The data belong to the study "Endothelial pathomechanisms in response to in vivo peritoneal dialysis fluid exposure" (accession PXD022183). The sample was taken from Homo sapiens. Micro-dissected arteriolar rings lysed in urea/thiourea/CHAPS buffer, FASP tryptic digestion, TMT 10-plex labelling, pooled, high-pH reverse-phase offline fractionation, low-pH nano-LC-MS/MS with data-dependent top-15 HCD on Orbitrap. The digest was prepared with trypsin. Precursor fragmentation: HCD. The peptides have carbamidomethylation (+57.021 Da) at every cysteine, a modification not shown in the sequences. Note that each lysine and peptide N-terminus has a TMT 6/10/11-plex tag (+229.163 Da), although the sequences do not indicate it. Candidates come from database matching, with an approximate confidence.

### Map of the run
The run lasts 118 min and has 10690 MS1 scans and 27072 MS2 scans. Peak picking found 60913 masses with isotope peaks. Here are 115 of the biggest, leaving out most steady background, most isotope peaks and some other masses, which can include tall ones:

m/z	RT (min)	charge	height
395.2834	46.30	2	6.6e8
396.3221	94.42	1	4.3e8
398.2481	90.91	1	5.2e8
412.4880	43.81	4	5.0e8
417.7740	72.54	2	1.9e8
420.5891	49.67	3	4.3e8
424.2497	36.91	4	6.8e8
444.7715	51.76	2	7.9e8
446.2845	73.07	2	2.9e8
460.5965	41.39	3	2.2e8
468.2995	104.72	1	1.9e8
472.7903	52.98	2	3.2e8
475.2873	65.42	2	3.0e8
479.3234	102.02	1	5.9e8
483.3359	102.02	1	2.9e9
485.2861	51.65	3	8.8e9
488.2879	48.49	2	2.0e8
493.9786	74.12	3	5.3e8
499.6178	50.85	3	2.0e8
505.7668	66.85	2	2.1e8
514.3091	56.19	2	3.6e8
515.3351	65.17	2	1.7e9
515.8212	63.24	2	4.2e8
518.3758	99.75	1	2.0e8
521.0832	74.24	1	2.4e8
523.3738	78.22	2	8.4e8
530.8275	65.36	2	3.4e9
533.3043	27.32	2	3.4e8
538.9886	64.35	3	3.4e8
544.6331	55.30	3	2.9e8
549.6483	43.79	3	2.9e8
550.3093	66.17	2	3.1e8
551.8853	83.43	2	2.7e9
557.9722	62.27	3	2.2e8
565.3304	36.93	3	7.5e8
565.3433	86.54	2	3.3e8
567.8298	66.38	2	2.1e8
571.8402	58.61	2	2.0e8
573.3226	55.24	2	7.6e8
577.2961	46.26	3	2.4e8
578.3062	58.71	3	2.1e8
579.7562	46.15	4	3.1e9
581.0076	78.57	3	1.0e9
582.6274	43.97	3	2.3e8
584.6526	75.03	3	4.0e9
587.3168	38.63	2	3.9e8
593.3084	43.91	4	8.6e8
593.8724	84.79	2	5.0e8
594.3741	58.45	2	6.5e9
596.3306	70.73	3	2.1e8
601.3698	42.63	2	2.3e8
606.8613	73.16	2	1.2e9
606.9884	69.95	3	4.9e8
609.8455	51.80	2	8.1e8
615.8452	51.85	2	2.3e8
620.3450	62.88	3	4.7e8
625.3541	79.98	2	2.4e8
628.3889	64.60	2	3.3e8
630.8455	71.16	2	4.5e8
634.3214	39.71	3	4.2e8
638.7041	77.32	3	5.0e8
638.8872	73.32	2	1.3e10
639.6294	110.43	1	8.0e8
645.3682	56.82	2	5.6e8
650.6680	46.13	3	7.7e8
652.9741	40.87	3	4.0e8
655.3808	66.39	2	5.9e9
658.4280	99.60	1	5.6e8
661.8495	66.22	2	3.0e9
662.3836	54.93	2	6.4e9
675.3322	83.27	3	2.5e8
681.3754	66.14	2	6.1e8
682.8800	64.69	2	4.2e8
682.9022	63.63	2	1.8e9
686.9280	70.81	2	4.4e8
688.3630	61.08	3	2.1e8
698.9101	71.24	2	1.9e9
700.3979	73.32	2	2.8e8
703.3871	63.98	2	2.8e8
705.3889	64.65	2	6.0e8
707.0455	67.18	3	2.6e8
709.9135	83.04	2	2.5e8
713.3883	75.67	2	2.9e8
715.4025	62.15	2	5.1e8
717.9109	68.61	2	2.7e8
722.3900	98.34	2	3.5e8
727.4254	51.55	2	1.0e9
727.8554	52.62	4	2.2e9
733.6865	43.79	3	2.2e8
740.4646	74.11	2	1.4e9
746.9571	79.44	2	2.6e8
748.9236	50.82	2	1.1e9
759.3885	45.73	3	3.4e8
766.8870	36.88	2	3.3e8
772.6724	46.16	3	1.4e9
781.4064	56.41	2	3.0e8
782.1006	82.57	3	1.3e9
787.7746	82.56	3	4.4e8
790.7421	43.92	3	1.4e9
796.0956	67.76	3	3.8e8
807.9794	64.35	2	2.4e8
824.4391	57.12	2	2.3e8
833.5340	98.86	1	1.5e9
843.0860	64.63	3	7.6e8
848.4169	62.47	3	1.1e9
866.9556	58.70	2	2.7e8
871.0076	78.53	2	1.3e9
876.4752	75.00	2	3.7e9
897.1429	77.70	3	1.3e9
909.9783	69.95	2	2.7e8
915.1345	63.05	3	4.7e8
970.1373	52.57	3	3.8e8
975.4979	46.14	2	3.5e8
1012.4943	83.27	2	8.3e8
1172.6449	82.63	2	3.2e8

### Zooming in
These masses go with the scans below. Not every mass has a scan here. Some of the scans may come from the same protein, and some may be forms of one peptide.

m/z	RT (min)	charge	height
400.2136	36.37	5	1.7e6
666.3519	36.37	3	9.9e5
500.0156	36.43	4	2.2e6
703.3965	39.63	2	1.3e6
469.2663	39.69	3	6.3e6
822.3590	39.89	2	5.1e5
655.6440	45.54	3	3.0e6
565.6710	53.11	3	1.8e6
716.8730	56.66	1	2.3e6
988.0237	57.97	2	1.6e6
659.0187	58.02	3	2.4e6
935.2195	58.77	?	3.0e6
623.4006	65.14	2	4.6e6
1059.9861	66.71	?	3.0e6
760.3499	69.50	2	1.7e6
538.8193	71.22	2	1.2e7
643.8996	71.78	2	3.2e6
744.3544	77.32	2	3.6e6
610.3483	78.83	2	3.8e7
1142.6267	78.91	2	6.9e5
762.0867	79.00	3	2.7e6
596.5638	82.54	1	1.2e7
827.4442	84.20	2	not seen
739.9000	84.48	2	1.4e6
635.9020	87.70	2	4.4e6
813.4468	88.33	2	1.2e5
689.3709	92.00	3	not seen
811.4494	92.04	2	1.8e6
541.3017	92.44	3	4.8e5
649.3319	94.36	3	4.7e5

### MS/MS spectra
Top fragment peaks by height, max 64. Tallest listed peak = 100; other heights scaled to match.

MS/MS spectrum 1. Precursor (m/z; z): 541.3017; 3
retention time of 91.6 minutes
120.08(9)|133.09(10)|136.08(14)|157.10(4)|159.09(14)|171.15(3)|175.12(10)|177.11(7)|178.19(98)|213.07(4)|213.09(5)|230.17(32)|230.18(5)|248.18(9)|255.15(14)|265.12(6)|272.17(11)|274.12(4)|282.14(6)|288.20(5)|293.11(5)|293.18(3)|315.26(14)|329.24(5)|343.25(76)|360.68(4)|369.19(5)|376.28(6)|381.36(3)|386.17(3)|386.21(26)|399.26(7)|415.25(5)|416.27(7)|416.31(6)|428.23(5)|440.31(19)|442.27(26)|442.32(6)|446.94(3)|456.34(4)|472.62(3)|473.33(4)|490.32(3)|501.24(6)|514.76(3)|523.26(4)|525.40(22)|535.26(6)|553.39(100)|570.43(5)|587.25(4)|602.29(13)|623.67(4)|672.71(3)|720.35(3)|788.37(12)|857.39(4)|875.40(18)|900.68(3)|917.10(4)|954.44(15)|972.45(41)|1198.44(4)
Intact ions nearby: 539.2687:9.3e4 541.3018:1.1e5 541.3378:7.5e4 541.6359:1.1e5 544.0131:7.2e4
Candidate sequences:
  IPLPPSWTDNPR (99%)
From: Ankyrin-1 (ANK1, P16157)
Peak identities:
159.09	imm(W)
175.12	y1
230.17	cleaved tag
255.15	y2-NH3
272.17	y2
274.12	internal SW
282.14	internal PPS
315.26	a1
343.25	b1
369.19	y3-NH3
386.17	y6-NH3++
386.21	y3
440.31	b2
501.24	y4
525.40	a3
535.26	y9++
553.39	b3
587.25	internal PSWTD
602.29	y5
788.37	y6
857.39	y7-H2O
875.40	y7
954.44	y8-H2O
972.45	y8

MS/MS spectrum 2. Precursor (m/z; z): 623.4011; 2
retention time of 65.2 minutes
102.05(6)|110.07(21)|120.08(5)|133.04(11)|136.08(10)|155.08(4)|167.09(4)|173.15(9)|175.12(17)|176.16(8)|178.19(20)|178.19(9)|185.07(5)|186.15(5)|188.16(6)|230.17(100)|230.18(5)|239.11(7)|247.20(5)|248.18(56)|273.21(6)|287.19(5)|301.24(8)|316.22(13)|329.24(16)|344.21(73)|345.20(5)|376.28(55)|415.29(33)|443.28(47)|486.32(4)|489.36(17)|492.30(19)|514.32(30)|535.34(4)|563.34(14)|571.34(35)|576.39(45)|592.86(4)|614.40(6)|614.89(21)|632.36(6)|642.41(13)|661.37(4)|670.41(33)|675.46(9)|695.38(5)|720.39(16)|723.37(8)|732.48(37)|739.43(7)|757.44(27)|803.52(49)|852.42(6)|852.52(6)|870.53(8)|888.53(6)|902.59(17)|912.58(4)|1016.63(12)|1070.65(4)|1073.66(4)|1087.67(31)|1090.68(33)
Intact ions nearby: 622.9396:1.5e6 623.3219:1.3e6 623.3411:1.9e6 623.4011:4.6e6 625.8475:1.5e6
Candidate sequences:
  NVAGVSLK (99%)
From: L-lactate dehydrogenase A chain (LDHA, P00338)
Peak identities:
230.17	cleaved tag
316.22	a1
344.21	b1
376.28	y1
415.29	a2
443.28	b2
486.32	a3
489.36	y2
514.32	b3
571.34	b4
576.39	y3
614.40	precursor-H2O++
614.89	precursor-NH3++
642.41	a5
670.41	b5
675.46	y4
732.48	y5
739.43	b6-H2O
757.44	b6
803.52	y6
852.52	b7-H2O
870.53	b7
902.59	y7

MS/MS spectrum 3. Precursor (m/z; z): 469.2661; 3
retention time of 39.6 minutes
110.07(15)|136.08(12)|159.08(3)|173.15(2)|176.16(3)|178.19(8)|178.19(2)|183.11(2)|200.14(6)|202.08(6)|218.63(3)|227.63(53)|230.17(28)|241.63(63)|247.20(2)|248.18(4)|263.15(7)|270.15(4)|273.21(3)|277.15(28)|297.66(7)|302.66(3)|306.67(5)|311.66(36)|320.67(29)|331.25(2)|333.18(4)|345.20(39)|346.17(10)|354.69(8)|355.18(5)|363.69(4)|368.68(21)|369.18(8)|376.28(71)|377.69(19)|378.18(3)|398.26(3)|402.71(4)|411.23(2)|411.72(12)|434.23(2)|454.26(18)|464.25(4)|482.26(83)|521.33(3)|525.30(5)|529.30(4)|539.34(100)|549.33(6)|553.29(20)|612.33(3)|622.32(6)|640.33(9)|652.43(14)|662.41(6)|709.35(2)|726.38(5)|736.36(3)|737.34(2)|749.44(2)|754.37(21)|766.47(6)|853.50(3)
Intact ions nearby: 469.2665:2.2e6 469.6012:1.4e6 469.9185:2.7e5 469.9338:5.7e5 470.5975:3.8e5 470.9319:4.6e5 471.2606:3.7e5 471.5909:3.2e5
Candidate sequences:
  DHASNIYK (99%)
From: CD151 antigen (CD151, P48509)
Peak identities:
110.07	imm(H)
136.08	imm(Y)
159.08	internal AS
202.08	internal SN
230.17	cleaved tag
241.63	b2++
277.15	b3++
311.66	b4-H2O++
320.67	b4++
345.20	b1
368.68	b5-H2O++
369.18	b5-NH3++
376.28	y1
377.69	b5++
434.23	b6++
454.26	a2
464.25	b2-H2O
482.26	b2
521.33	y2-H2O
525.30	a3
539.34	y2
553.29	b3
612.33	a4
622.32	b4-H2O
640.33	b4
652.43	y3
726.38	a5
736.36	b5-H2O
737.34	b5-NH3
749.44	y4-NH3
754.37	b5
766.47	y4
853.50	y5

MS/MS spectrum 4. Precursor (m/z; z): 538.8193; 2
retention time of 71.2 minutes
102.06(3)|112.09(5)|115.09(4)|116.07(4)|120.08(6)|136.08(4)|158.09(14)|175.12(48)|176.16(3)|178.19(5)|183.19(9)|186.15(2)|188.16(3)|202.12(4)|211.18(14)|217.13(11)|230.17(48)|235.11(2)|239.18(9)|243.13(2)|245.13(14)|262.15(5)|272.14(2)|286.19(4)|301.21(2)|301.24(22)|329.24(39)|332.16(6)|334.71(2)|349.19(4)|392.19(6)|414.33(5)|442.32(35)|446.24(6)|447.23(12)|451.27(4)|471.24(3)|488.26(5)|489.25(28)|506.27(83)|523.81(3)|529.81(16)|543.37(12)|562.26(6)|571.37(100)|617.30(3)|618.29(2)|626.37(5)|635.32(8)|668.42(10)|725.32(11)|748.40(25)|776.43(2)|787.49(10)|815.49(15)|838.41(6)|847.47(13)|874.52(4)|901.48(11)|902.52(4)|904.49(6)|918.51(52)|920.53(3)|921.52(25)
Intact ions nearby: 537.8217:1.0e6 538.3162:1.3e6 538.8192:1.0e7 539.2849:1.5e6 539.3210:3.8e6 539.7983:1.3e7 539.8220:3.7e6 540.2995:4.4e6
Candidate sequences:
  VIEPFSR (99%)
From: 26S proteasome non-ATPase regulatory subunit 11 (PSMD11, O00231)
Peak identities:
102.06	imm(E)
112.09	imm(R-NH3)
120.08	imm(F)
158.09	y1-NH3
175.12	y1
230.17	cleaved tag
235.11	internal FS
243.13	internal IE
245.13	y2-NH3
262.15	y2
301.24	a1
329.24	b1
332.16	internal PFS
392.19	y3-NH3
414.33	a2
442.32	b2
488.26	y4-H2O
489.25	y4-NH3
506.27	y4
529.81	precursor-H2O++
543.37	a3
571.37	b3
617.30	y5-H2O
618.29	y5-NH3
635.32	y5
668.42	b4
748.40	y6
787.49	a5
815.49	b5
874.52	a6
902.52	b6

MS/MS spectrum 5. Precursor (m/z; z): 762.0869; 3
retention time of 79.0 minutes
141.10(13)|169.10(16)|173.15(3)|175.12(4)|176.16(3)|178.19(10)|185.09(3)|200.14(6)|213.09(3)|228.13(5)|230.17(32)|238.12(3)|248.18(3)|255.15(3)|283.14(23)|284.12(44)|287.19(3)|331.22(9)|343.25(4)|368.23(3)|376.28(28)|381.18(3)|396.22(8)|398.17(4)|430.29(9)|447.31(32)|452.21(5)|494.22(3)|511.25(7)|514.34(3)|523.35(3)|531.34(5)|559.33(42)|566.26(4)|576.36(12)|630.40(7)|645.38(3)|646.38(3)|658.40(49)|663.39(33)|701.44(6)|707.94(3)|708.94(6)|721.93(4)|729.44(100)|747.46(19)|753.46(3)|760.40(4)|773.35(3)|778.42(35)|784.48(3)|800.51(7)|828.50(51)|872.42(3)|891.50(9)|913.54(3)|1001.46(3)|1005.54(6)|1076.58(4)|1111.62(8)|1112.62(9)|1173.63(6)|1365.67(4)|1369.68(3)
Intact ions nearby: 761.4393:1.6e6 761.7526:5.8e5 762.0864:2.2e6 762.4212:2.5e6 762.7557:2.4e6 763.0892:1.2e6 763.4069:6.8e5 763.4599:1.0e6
Candidate sequences:
  TVEVAVPADPANLDSEAK (99%)
From: Acetyl-CoA carboxylase 2 (ACACB, O00763)
Peak identities:
141.10	internal PA-CO
169.10	internal PA
185.09	internal DP-CO
200.14	internal NL-CO
213.09	internal DP
228.13	internal NL
230.17	cleaved tag
283.14	internal PAN
284.12	internal PAD
331.22	b1
376.28	y1
381.18	internal PADP
396.22	internal PANL
398.17	internal DPAN
430.29	b2
447.31	y2
452.21	internal PADPA
511.25	internal PANLD
531.34	a3
559.33	b3
566.26	internal PADPAN
576.36	y3
630.40	a4
645.38	y4-H2O
658.40	b4
663.39	y4
701.44	a5
729.44	b5
760.40	y5-H2O
778.42	y5
800.51	a6
828.50	b6
891.50	y6
1005.54	y7
1076.58	y8
1111.62	b9
1112.62	b9 isotope
1173.63	y9

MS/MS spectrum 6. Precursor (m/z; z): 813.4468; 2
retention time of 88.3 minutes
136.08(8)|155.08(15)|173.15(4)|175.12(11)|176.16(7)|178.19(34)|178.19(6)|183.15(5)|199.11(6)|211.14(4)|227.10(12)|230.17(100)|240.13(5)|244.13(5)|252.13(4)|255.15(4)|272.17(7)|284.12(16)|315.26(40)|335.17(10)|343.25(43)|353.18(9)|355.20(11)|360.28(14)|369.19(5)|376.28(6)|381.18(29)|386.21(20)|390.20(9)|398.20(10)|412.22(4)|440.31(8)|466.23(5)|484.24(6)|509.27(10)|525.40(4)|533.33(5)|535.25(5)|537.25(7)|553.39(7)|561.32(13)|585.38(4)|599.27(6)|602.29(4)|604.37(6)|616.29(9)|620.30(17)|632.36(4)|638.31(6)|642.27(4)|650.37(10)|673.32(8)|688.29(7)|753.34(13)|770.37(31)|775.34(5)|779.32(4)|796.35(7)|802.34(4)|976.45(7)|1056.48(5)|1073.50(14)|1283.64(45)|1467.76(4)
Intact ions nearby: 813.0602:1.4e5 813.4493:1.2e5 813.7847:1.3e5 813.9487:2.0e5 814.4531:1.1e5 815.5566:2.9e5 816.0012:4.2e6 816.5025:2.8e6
Against scan 1, the neutral mass is about 4.00 Da heavier. Shared peaks include that scan's b1, b2, b3, y1, y2, y3 and y5. Shifted by that mass, divided by the ion's charge: scan 1's y8 to 976.45, y9++ to 537.25.
Candidate sequences:
  IPLPPSW(kyn)TDNPR (90%)
From: Ankyrin-1 (ANK1, P16157)
Peak identities:
175.12	y1
230.17	cleaved tag
255.15	y2-NH3
272.17	y2
315.26	a1
343.25	b1
369.19	y3-NH3
386.21	y3
440.31	b2
525.40	a3
537.25	y9++
553.39	b3
602.29	y5
688.29	internal PPSW(kyn)TD
775.34	y6-NH3
976.45	y8
1056.48	y9-NH3
1073.50	y9
1283.64	y11

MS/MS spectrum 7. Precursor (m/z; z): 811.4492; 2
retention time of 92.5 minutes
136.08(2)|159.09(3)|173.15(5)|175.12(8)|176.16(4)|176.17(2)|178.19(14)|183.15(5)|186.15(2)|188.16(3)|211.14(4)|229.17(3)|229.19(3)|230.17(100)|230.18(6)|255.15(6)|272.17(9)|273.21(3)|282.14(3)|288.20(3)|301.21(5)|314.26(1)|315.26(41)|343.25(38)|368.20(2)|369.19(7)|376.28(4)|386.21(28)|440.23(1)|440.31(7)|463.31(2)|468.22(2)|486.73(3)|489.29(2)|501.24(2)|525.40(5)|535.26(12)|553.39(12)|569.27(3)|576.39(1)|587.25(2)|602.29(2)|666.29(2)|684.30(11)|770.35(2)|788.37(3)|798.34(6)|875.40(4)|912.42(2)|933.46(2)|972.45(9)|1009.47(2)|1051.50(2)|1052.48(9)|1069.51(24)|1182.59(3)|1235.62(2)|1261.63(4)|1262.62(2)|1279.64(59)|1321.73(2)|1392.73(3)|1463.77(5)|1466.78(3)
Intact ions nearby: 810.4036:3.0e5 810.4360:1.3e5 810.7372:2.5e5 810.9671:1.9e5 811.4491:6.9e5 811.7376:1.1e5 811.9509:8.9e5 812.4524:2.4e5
The same neutral mass as scan 1, in a different charge state. Recurring here: scan 1's y2, y3, y4, y5, y6, y7, y8 and y9++.
Candidate sequences:
  IPLPPSWTDNPR (99%)
From: Ankyrin-1 (ANK1, P16157)
Peak identities:
159.09	imm(W)
175.12	y1
183.15	internal PL-CO
211.14	internal PL
230.17	cleaved tag
255.15	y2-NH3
272.17	y2
282.14	internal PPS
315.26	a1
343.25	b1
368.20	y3-H2O
369.19	y3-NH3
386.21	y3
440.31	b2
468.22	internal PPSW
486.73	y8++
501.24	y4
525.40	a3
535.26	y9++
553.39	b3
569.27	internal PPSWT
587.25	internal PSWTD
602.29	y5
684.30	internal PPSWTD
788.37	y6
875.40	y7
972.45	y8
1051.50	y9-H2O
1052.48	y9-NH3
1069.51	y9
1182.59	y10
1261.63	y11-H2O
1262.62	y11-NH3
1279.64	y11

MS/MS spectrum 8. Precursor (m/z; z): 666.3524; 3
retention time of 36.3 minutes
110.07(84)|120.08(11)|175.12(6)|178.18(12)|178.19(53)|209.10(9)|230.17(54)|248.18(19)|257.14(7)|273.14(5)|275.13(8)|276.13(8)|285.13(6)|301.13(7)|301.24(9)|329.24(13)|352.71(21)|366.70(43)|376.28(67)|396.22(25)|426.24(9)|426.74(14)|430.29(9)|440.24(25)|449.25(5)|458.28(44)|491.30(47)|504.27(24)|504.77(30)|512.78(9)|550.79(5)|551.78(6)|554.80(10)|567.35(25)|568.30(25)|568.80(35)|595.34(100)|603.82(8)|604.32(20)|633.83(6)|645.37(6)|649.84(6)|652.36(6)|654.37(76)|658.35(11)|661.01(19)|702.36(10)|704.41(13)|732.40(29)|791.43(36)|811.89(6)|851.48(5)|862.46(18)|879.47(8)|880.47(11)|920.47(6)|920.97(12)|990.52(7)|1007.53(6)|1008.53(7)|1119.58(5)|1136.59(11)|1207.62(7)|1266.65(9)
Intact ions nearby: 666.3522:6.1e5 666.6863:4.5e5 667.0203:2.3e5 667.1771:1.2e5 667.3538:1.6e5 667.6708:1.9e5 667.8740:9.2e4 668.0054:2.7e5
Candidate sequences:
  VEHHFQQAHYDK (99%)
From: Acetyl-CoA carboxylase 2 (ACACB, O00763)
Peak identities:
110.07	imm(H)
120.08	imm(F)
209.10	internal AH
230.17	cleaved tag
257.14	internal HF-CO
273.14	internal HY-CO
275.13	internal HH
276.13	internal FQ
285.13	internal HF
301.13	internal HY
301.24	a1
329.24	b1
366.70	b4++
376.28	y1
396.22	y4++
430.29	a2
440.24	b5++
458.28	b2
491.30	y2
504.27	b6++
504.77	b6++ isotope
550.79	y7-H2O++
567.35	a3
568.30	b7++
568.80	b7++ isotope
595.34	b3
603.82	b8++
654.37	y3
704.41	a4
732.40	b4
791.43	y4
851.48	a5
862.46	y5
879.47	b5
990.52	y6
1007.53	b6
1008.53	b6 isotope

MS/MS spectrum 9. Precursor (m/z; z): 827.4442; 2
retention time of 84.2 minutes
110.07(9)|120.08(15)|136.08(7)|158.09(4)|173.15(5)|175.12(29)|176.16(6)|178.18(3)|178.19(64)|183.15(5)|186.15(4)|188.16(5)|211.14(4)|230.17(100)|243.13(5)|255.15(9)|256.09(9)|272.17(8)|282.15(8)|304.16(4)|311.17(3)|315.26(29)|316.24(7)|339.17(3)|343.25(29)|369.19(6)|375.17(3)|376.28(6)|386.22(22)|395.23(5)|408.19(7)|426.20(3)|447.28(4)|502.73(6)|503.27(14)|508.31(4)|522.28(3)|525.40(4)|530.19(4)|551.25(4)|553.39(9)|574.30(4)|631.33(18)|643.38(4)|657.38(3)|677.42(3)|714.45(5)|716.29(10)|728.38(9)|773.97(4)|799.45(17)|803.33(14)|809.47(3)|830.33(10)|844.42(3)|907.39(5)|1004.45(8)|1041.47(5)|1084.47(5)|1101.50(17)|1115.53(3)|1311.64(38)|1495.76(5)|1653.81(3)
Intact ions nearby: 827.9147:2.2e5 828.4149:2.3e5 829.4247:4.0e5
Compared with scan 7, this peptide measures about 31.99 Da heavier. Shared peaks include that scan's b1, b3, y1, y2 and y3. Moved by the same mass, divided by the ion's charge: scan 7's y7 to 907.39, y8 to 1004.45, y8++ to 502.73, y9 to 1101.50, y9++ to 551.25.
Candidate sequences:
  IPLPPSW(diox)TDNPR (85%)
  another sequence or form (15%)
From: Ankyrin-1 (ANK1, P16157)
Peak identities:
158.09	y1-NH3
175.12	y1
230.17	cleaved tag
255.15	y2-NH3
272.17	y2
282.15	internal PPS
315.26	a1
343.25	b1
369.19	y3-NH3
386.22	y3
395.23	internal LPPS
502.73	y8++
525.40	a3
551.25	y9++
553.39	b3
716.29	internal PPSW(diox)TD
803.33	y6-NH3
907.39	y7
1004.45	y8
1084.47	y9-NH3
1101.50	y9
1311.64	y11

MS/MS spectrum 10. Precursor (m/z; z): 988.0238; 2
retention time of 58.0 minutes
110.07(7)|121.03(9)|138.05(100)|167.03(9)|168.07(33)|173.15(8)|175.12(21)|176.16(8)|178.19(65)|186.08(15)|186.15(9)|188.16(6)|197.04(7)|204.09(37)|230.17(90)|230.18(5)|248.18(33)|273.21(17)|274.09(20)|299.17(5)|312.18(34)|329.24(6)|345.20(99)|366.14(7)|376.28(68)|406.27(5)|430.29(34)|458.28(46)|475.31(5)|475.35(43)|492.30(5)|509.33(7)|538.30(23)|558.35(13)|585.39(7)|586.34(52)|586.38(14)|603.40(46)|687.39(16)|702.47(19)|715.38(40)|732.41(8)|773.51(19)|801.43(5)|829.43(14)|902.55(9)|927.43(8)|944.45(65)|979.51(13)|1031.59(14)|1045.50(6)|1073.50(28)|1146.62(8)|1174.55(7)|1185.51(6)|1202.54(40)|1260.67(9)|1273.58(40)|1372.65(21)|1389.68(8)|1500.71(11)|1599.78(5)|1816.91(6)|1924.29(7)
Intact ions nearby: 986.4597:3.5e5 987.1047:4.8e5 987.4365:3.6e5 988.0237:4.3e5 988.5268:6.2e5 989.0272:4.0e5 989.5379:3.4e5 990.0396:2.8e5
Candidate sequences:
  DIQENDEEAVQVK (99%)
From: 26S proteasome non-ATPase regulatory subunit 11 (PSMD11, O00231)
Peak identities:
230.17	cleaved tag
299.17	internal AVQ
345.20	b1
376.28	y1
430.29	a2
458.28	b2
475.35	y2
558.35	a3
585.39	y3-H2O
586.34	b3
586.38	y3-NH3
603.40	y3
687.39	a4
702.47	y4
715.38	b4
773.51	y5
801.43	a5
829.43	b5
902.55	y6
927.43	b6-NH3
944.45	b6
979.51	precursor-NH3++
1031.59	y7
1045.50	a7
1073.50	b7
1146.62	y8
1174.55	a8
1185.51	b8-NH3
1202.54	b8
1260.67	y9
1273.58	b9
1372.65	b10
1500.71	b11
1599.78	b12

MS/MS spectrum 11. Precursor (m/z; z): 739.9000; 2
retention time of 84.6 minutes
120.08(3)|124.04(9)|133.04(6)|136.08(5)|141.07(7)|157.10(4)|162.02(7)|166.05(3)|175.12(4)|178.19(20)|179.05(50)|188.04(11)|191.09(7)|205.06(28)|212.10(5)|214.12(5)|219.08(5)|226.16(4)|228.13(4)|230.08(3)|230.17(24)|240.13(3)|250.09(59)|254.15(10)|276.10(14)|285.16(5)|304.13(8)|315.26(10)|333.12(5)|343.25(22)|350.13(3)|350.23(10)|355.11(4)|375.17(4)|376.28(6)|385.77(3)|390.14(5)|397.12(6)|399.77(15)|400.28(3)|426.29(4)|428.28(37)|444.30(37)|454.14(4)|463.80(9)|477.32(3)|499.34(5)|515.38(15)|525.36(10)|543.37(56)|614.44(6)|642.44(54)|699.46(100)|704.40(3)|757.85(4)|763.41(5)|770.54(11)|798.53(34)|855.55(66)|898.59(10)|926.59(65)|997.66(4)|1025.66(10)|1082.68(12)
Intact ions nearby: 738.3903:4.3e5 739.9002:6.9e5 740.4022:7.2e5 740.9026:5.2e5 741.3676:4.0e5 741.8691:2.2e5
Candidate sequences:
  ITVVGVGAVGM(ox)AC (99%)
From: L-lactate dehydrogenase A chain (LDHA, P00338)
Peak identities:
133.04	imm(C(cam))
157.10	internal VG
179.05	y1
191.09	internal M(ox)A-CO
205.06	internal GM(ox)
214.12	internal GVG
219.08	internal M(ox)A
228.13	internal VGA
230.17	cleaved tag
250.09	y2
276.10	internal GM(ox)A
285.16	internal GVGA
304.13	internal VGM(ox)
315.26	a1
333.12	y3-CH4SO
343.25	b1
375.17	internal AVGM(ox)
390.14	y4-CH4SO
397.12	y3
426.29	b2-H2O
444.30	b2
454.14	y4
515.38	a3
525.36	b3-H2O
543.37	b3
614.44	a4
642.44	b4
699.46	b5
770.54	a6
798.53	b6
855.55	b7
898.59	a8
926.59	b8
997.66	a9
1025.66	b9
1082.68	b10

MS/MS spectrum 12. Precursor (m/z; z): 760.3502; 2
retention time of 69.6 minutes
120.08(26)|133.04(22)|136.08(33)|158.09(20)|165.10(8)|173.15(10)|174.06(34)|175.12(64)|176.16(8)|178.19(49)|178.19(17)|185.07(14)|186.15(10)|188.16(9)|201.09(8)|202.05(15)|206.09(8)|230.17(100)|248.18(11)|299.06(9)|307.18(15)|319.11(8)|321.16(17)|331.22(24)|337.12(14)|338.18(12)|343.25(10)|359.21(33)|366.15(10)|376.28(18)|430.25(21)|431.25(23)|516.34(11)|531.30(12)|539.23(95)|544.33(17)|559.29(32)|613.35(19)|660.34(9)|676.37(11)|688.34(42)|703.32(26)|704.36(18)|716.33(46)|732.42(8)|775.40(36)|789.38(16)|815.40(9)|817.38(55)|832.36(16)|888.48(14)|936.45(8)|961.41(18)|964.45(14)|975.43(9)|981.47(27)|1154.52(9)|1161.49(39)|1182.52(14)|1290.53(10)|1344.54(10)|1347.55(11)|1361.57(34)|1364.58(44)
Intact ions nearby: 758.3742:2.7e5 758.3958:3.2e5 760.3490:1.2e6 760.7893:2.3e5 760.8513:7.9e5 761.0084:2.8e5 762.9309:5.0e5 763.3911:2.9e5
Candidate sequences:
  EAEEEFW(diox)YR (90%)
From: NADH dehydrogenase [ubiquinone] 1 beta subcomplex subunit 9 (NDUFB9, Q9Y6M9)
Peak identities:
120.08	imm(F)
136.08	imm(Y)
158.09	y1-NH3
175.12	y1
201.09	internal AE
230.17	cleaved tag
321.16	y2-NH3
331.22	a1
338.18	y2
359.21	b1
366.15	internal FW(diox)
430.25	b2
531.30	a3
539.23	y3-NH3
559.29	b3
660.34	a4
688.34	b4
703.32	y4
789.38	a5
817.38	b5
832.36	y5
936.45	a6
961.41	y6
964.45	b6
1154.52	a7
1161.49	y8
1182.52	b7

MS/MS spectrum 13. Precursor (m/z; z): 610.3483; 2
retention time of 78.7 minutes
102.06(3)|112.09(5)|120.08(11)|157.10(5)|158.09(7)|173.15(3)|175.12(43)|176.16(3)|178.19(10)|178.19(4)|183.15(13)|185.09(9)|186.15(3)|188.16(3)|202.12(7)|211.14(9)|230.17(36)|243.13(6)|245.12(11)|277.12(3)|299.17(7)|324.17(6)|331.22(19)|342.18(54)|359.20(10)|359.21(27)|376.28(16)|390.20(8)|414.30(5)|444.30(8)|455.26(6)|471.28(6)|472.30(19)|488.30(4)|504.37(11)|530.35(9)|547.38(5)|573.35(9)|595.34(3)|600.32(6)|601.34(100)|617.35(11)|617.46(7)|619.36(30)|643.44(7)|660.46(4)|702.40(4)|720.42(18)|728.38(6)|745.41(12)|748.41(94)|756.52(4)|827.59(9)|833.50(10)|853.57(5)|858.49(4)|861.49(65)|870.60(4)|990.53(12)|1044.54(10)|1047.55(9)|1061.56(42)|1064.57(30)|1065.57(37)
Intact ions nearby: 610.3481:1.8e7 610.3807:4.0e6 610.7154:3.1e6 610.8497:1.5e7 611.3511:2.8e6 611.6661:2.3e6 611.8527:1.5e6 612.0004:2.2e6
Candidate sequences:
  EIEFLPSR (95%)
From: Acetyl-CoA carboxylase 2 (ACACB, O00763)
Peak identities:
102.06	imm(E)
112.09	imm(R-NH3)
120.08	imm(F)
157.10	internal PS-CO
158.09	y1-NH3
175.12	y1
183.15	internal LP-CO
185.09	internal PS
211.14	internal LP
230.17	cleaved tag
243.13	internal IE
245.12	y2-NH3
277.12	internal EF
331.22	a1
342.18	y3-NH3
359.20	y3
359.21	b1
390.20	internal IEF
444.30	a2
455.26	y4-NH3
472.30	b2
573.35	a3
601.34	b3
619.36	y5
720.42	a4
748.41	b4
833.50	a5
861.49	b5

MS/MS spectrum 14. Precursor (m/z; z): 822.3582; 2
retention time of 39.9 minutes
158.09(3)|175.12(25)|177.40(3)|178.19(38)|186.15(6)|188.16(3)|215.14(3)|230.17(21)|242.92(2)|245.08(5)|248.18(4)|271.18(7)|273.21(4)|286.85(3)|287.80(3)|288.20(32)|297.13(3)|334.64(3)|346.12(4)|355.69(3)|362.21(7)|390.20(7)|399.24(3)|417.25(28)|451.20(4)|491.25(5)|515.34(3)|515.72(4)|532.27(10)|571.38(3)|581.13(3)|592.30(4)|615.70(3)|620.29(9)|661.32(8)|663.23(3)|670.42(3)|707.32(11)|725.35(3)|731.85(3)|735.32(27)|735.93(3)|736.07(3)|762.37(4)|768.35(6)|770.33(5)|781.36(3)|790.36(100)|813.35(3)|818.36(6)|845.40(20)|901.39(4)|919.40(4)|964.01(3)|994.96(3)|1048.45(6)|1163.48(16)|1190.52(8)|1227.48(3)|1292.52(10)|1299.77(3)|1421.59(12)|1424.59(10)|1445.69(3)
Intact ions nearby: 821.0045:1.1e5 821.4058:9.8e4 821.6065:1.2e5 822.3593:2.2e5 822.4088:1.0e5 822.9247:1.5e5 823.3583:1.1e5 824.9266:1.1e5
Candidate sequences:
  CTEDM(ox)TEDELR (99%)
From: TAR DNA-binding protein 43 (TARDBP, Q13148)
Peak identities:
158.09	y1-NH3
175.12	y1
230.17	cleaved tag
271.18	y2-NH3
288.20	y2
346.12	internal TED
362.21	a1
390.20	b1
399.24	y3-H2O
417.25	y3
491.25	b2
532.27	y4
592.30	a3
620.29	b3
661.32	y5
707.32	a4
735.32	b4
762.37	y6
790.36	precursor-CH4SO++
813.35	precursor-H2O++
818.36	b5-CH4SO
845.40	y7-CH4SO
919.40	b6-CH4SO
1048.45	b7-CH4SO
1163.48	b8-CH4SO
1190.52	y10-CH4SO
1227.48	b8
1292.52	b9-CH4SO

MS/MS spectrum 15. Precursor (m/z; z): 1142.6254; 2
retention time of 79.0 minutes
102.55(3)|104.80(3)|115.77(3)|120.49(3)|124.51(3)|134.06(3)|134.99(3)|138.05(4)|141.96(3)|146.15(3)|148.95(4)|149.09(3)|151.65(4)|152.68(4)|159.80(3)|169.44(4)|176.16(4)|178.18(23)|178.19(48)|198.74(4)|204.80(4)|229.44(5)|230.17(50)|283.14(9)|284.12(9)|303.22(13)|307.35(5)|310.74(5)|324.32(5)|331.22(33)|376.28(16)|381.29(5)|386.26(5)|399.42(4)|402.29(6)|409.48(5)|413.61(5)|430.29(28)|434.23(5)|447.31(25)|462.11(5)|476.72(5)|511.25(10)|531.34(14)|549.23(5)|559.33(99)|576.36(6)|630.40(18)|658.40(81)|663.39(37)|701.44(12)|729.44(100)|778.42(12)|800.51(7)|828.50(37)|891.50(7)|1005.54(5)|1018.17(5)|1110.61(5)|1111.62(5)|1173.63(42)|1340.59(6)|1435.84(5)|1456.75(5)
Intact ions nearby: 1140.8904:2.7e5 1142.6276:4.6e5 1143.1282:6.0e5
The same neutral mass as scan 5, in a different charge state and at about the same time. Recurring here: that scan's y1, y2, y3, y4, y5, y6, y7 and y9.
Candidate sequences:
  TVEVAVPADPANLDSEAK (99%)
From: Acetyl-CoA carboxylase 2 (ACACB, O00763)
Peak identities:
230.17	cleaved tag
283.14	internal PAN
284.12	internal PAD
303.22	a1
331.22	b1
376.28	y1
402.29	a2
430.29	b2
447.31	y2
511.25	internal PANLD
531.34	a3
559.33	b3
576.36	y3
630.40	a4
658.40	b4
663.39	y4
701.44	a5
729.44	b5
778.42	y5
800.51	a6
828.50	b6
891.50	y6
1005.54	y7
1111.62	b9
1173.63	y9
1456.75	y12

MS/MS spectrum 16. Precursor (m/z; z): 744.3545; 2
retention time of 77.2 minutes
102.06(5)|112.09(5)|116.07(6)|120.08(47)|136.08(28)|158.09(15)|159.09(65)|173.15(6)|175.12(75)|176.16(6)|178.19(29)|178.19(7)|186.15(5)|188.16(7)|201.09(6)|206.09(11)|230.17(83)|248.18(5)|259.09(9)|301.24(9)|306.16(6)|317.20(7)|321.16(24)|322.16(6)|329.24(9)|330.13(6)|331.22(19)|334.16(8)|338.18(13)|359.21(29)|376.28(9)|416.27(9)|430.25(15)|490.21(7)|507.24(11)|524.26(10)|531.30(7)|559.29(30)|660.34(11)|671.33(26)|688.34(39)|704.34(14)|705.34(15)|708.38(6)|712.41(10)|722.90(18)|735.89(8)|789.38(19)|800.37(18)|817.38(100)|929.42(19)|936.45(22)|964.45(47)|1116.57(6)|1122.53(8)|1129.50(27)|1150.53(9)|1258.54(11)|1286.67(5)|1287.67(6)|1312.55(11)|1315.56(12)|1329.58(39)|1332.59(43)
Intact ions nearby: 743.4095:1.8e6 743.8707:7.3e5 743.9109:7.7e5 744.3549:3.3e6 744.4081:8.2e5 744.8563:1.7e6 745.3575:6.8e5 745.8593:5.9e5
Compared with scan 12, this peptide measures about 31.99 Da lighter. Recurring here: that scan's b1, b2, b3, b4, b5, b6, y1 and y2. Shifted by that mass: that scan's b7 to 1150.53, y4 to 671.33, y5 to 800.37, y6 to 929.42, y8 to 1129.50.
Candidate sequences:
  EAEEEFWYR (99%)
From: NADH dehydrogenase [ubiquinone] 1 beta subcomplex subunit 9 (NDUFB9, Q9Y6M9)
Peak identities:
102.06	imm(E)
112.09	imm(R-NH3)
120.08	imm(F)
136.08	imm(Y)
158.09	y1-NH3
159.09	imm(W)
175.12	y1
201.09	internal AE
230.17	cleaved tag
259.09	internal EE
306.16	internal FW-CO
321.16	y2-NH3
330.13	internal AEE
331.22	a1
334.16	internal FW
338.18	y2
359.21	b1
430.25	b2
507.24	y3-NH3
524.26	y3
531.30	a3
559.29	b3
660.34	a4
671.33	y4
688.34	b4
789.38	a5
800.37	y5
817.38	b5
929.42	y6
936.45	a6
964.45	b6
1122.53	a7
1129.50	y8
1150.53	b7

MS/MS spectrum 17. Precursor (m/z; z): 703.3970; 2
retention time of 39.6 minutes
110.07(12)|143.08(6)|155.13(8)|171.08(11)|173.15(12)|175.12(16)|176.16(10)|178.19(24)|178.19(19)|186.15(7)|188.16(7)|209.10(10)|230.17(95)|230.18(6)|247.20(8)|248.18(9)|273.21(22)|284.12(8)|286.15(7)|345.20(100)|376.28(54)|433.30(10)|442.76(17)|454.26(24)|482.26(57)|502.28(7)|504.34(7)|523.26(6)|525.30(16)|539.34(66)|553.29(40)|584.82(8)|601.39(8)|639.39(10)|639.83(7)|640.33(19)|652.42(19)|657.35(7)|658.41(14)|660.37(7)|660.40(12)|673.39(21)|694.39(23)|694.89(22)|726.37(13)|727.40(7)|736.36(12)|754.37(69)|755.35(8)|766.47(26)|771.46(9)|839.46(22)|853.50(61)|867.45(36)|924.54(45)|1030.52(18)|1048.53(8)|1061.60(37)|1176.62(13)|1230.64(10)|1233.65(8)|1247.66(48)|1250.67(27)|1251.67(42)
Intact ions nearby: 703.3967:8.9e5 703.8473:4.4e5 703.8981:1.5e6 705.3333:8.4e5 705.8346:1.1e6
The same neutral mass as scan 3, in a different charge state and at about the same time. Recurring here: scan 3's b3, b4, b5, y1, y2, y3, y4 and y5.
Candidate sequences:
  DHASNIYK (99%)
From: CD151 antigen (CD151, P48509)
Peak identities:
110.07	imm(H)
209.10	internal HA
230.17	cleaved tag
345.20	b1
376.28	y1
454.26	a2
482.26	b2
525.30	a3
539.34	y2
553.29	b3
640.33	b4
652.42	y3
694.39	precursor-H2O++
694.89	precursor-NH3++
726.37	a5
736.36	b5-H2O
754.37	b5
766.47	y4
839.46	a6
853.50	y5
867.45	b6
924.54	y6
1030.52	b7
1061.60	y7

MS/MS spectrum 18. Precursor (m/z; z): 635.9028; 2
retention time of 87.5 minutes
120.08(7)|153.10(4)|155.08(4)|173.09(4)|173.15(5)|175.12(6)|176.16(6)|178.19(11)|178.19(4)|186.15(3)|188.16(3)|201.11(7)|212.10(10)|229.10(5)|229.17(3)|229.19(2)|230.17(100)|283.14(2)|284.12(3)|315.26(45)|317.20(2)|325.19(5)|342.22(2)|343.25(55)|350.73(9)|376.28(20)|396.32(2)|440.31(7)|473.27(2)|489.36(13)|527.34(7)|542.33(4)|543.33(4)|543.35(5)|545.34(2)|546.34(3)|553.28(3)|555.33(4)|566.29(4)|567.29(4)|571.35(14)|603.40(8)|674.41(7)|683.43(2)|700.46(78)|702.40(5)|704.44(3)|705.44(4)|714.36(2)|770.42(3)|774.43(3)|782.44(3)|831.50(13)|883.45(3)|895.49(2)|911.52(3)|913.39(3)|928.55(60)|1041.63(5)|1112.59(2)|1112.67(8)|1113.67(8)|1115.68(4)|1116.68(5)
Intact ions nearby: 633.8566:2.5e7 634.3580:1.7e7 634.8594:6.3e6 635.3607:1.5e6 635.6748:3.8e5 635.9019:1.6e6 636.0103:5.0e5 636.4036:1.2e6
Candidate sequences:
  LPMPNLK (99%)
From: Methanethiol oxidase (SELENBP1, Q13228)
Peak identities:
201.11	internal PM-CO
212.10	internal PN
229.10	internal PM
230.17	cleaved tag
315.26	a1
325.19	internal PNL
342.22	y4-NH3++
343.25	b1
350.73	y4++
376.28	y1
440.31	b2
489.36	y2
543.35	a3
553.28	internal PMPNL
571.35	b3
603.40	y3
683.43	y4-NH3
700.46	y4
782.44	b5
831.50	y5
911.52	y6-NH3
928.55	y6

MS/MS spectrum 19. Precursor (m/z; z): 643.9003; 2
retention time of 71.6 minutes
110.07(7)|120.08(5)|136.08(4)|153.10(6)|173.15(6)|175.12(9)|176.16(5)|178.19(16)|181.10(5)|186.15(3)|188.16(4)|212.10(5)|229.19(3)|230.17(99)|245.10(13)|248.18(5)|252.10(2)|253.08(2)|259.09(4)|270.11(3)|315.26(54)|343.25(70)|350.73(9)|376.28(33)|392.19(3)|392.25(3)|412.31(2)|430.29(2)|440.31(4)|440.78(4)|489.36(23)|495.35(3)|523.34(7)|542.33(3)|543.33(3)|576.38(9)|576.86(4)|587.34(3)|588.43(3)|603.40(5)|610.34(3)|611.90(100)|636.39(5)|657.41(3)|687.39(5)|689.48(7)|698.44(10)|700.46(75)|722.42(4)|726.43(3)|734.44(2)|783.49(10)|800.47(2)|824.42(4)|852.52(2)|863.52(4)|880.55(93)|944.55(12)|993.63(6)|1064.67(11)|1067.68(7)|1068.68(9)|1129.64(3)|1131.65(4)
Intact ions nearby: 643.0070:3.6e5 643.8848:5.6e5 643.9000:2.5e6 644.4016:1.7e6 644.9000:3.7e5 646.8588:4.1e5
Relative to scan 18, this peptide measures about 16.00 Da heavier. Shared peaks include that scan's b1, b2, y1, y2, y3, y4 and y4++. Moved by the same mass: that scan's b3 to 587.34, y6 to 944.55.
Candidate sequences:
  LPM(ox)PNLK (98%)
From: Methanethiol oxidase (SELENBP1, Q13228)
Peak identities:
230.17	cleaved tag
315.26	a1
343.25	b1
350.73	y4++
376.28	y1
412.31	a2
440.31	b2
489.36	y2
523.34	b3-CH4SO
587.34	b3
603.40	y3
611.90	precursor-CH4SO++
700.46	y4
734.44	b5-CH4SO
783.49	y5-CH4SO
880.55	y6-CH4SO
944.55	y6

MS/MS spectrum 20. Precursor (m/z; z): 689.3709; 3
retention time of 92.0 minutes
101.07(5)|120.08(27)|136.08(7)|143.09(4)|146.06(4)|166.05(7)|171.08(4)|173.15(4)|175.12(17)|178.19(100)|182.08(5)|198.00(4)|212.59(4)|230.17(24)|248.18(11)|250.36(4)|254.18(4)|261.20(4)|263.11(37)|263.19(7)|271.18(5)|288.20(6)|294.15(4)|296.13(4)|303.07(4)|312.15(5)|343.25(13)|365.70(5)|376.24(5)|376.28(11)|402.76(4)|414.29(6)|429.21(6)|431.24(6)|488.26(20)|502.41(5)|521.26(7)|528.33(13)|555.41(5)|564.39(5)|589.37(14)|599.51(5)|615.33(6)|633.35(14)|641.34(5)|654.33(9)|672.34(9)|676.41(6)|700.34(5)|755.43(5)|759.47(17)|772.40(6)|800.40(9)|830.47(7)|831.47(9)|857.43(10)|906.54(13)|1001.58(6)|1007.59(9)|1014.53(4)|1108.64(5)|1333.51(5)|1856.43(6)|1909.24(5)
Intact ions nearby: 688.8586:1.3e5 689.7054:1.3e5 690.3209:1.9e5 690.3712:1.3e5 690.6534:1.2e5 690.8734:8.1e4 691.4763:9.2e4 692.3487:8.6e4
Candidate sequences:
  Q(deam)EPSQGTTTFAVTSILR (98%)
From: Immunoglobulin heavy constant alpha 1 (IGHA1, P01876)
Peak identities:
101.07	imm(Q)
120.08	imm(F)
175.12	y1
230.17	cleaved tag
271.18	y2-NH3
288.20	y2
488.26	b2
589.37	y5
654.33	b4-H2O
672.34	b4
759.47	y7
772.40	a5
800.40	b5
857.43	b6
906.54	y8
1007.59	y9
1108.64	y10

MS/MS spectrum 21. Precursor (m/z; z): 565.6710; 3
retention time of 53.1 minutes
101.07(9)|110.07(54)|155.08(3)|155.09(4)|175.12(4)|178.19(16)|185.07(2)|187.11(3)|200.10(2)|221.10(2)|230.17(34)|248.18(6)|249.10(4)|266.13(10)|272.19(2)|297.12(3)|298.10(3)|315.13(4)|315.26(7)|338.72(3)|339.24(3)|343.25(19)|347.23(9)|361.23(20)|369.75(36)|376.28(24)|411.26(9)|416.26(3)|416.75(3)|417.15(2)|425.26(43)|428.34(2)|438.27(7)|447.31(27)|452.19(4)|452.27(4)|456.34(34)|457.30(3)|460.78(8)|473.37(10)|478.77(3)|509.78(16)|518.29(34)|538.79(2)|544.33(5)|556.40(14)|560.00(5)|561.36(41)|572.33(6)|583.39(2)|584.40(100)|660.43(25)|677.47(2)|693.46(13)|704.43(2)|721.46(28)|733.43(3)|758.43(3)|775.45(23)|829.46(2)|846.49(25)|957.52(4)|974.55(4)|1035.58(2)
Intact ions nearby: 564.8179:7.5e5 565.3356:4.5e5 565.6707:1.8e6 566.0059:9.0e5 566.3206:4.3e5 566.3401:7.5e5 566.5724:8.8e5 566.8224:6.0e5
Candidate sequences:
  LLQHQADVNAK (99%)
From: Ankyrin-1 (ANK1, P16157)
Peak identities:
101.07	imm(Q)
110.07	imm(H)
200.10	internal QA
230.17	cleaved tag
266.13	internal QH
315.13	internal QAD
315.26	a1
343.25	b1
361.23	b4++
376.28	y1
416.26	b5-H2O++
416.75	b5-NH3++
425.26	b5++
428.34	a2
447.31	y2
452.19	internal HQAD
452.27	b6-NH3++
456.34	b2
460.78	b6++
478.77	y7-H2O++
509.78	b7-NH3++
518.29	b7++
544.33	y3-NH3
556.40	a3
560.00	precursor-NH3+++
561.36	y3
584.40	b3
660.43	y4
693.46	a4
704.43	b4-NH3
721.46	b4
758.43	y5-NH3
775.45	y5
829.46	y6-NH3
846.49	y6
957.52	y7-NH3
974.55	y7
1035.58	b7

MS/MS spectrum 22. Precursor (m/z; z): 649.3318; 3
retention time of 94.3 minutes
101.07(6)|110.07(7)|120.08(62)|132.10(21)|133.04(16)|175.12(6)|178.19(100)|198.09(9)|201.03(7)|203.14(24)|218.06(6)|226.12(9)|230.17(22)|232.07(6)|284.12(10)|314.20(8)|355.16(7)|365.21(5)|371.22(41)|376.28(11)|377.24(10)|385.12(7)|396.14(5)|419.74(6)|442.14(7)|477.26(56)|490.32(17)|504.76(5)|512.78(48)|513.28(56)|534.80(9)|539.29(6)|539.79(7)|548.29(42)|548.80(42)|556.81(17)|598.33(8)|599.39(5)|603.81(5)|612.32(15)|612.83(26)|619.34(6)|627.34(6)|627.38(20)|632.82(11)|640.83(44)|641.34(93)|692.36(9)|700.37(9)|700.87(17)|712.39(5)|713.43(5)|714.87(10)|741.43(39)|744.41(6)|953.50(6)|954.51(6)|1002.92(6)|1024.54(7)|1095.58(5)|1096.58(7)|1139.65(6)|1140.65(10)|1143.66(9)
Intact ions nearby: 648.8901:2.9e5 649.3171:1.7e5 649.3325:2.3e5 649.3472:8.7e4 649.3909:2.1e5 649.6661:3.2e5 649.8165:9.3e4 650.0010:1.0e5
Candidate sequences:
  FLHNPDAAQGFVGCAL (99%)
From: Methanethiol oxidase (SELENBP1, Q13228)
Peak identities:
101.07	imm(Q)
110.07	imm(H)
120.08	imm(F)
132.10	y1
133.04	imm(C(cam))
203.14	y2
218.06	internal GC
230.17	cleaved tag
232.07	internal CA
284.12	internal PDA
314.20	b3++
355.16	internal PDAA
371.22	b4++
377.24	b1
419.74	b5++
477.26	b6++
490.32	b2
512.78	b7++
513.28	b7++ isotope
539.29	b8-H2O++
539.79	b8-NH3++
548.29	b8++
548.80	b8++ isotope
599.39	a3
603.81	b9-NH3++
612.32	b9++
627.38	b3
640.83	b10++
713.43	a4
741.43	b4
953.50	b6
954.51	b6 isotope
1024.54	b7
1095.58	b8
1096.58	b8 isotope

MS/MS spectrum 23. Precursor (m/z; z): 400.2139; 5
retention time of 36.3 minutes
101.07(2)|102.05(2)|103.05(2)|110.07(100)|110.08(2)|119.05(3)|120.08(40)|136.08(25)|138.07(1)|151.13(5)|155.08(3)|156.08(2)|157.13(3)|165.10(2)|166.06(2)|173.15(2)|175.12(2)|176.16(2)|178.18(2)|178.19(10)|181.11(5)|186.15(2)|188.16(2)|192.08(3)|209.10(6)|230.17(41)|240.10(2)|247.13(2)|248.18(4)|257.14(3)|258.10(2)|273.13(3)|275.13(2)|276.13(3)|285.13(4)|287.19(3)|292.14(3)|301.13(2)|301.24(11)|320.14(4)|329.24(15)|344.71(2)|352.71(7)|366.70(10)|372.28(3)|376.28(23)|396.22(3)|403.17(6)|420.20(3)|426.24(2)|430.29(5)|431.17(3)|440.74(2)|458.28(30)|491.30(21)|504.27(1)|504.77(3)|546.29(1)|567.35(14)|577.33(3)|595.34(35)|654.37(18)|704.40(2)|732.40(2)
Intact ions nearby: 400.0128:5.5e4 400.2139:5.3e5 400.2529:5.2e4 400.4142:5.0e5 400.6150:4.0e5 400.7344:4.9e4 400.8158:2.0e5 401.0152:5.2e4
Same neutral mass as scan 8, at another charge and at about the same time. Shared peaks include scan 8's b3, b4, b4++, b6++, y1, y2, y3 and y4++.
Candidate sequences:
  VEHHFQQAHYDK (99%)
From: Acetyl-CoA carboxylase 2 (ACACB, O00763)
Peak identities:
101.07	imm(Q)
102.05	imm(E)
110.07	imm(H)
120.08	imm(F)
136.08	imm(Y)
181.11	internal AH-CO
209.10	internal AH
230.17	cleaved tag
247.13	internal HH-CO
257.14	internal HF-CO
273.13	internal HY-CO
275.13	internal HH
276.13	internal FQ
285.13	internal HF
301.13	internal HY
301.24	a1
329.24	b1
366.70	b4++
376.28	y1
396.22	y4++
430.29	a2
458.28	b2
491.30	y2
504.27	b6++
567.35	a3
577.33	b3-H2O
595.34	b3
654.37	y3
704.40	a4
732.40	b4

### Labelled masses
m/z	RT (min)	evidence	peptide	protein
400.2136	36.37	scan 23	VEHHFQQAHYDK	ACACB
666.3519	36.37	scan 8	VEHHFQQAHYDK	ACACB
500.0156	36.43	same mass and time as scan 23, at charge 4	VEHHFQQAHYDK	ACACB
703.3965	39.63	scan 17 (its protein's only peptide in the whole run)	DHASNIYK	CD151 (rests on one peptide)
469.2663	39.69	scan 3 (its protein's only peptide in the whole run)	DHASNIYK	CD151 (rests on one peptide)
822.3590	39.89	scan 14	CTEDM(ox)TEDELR	TARDBP
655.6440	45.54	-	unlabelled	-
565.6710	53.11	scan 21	LLQHQADVNAK	ANK1
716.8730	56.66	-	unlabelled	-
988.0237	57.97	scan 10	DIQENDEEAVQVK	PSMD11
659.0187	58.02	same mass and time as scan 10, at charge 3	DIQENDEEAVQVK	PSMD11
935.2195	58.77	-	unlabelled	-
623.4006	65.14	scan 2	NVAGVSLK	LDHA
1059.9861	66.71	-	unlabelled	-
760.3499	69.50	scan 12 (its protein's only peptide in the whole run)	EAEEEFW(diox)YR	NDUFB9 (rests on one peptide)
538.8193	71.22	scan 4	VIEPFSR	PSMD11
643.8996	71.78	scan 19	LPM(ox)PNLK	SELENBP1
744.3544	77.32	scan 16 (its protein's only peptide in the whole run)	EAEEEFWYR	NDUFB9 (rests on one peptide)
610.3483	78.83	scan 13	EIEFLPSR	ACACB
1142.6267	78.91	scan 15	TVEVAVPADPANLDSEAK	ACACB
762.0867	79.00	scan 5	TVEVAVPADPANLDSEAK	ACACB
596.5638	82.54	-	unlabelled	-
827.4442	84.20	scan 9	IPLPPSW(diox)TDNPR	ANK1
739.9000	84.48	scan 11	ITVVGVGAVGM(ox)AC	LDHA
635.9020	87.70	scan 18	LPMPNLK	SELENBP1
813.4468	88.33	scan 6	IPLPPSW(kyn)TDNPR	ANK1
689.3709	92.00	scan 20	Q(deam)EPSQGTTTFAVTSILR	IGHA1
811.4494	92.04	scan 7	IPLPPSWTDNPR	ANK1
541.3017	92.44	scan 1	IPLPPSWTDNPR	ANK1
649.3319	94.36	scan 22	FLHNPDAAQGFVGCAL	SELENBP1

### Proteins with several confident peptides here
- Scans 1, 6, 7, 9 and 21: 2 peptides of Ankyrin-1 (ANK1, P16157). These scans cover residues 720-730 and 1149-1160 of its 1881 residues.
- Scans 2 and 11: 2 peptides of L-lactate dehydrogenase A chain (LDHA, P00338). These scans cover residues 23-35 and 205-212 of its 332 residues.
- Scans 4 and 10: 2 peptides of 26S proteasome non-ATPase regulatory subunit 11 (PSMD11, O00231). These scans cover residues 34-46 and 338-344 of its 422 residues.
- Scans 5, 8, 13, 15 and 23: 3 peptides of Acetyl-CoA carboxylase 2 (ACACB, O00763). These scans cover residues 1140-1151, 2033-2040 and 2103-2120 of its 2458 residues.
- Scans 18, 19 and 22: 2 peptides of Methanethiol oxidase (SELENBP1, Q13228). These scans cover residues 63-69 and 255-270 of its 472 residues.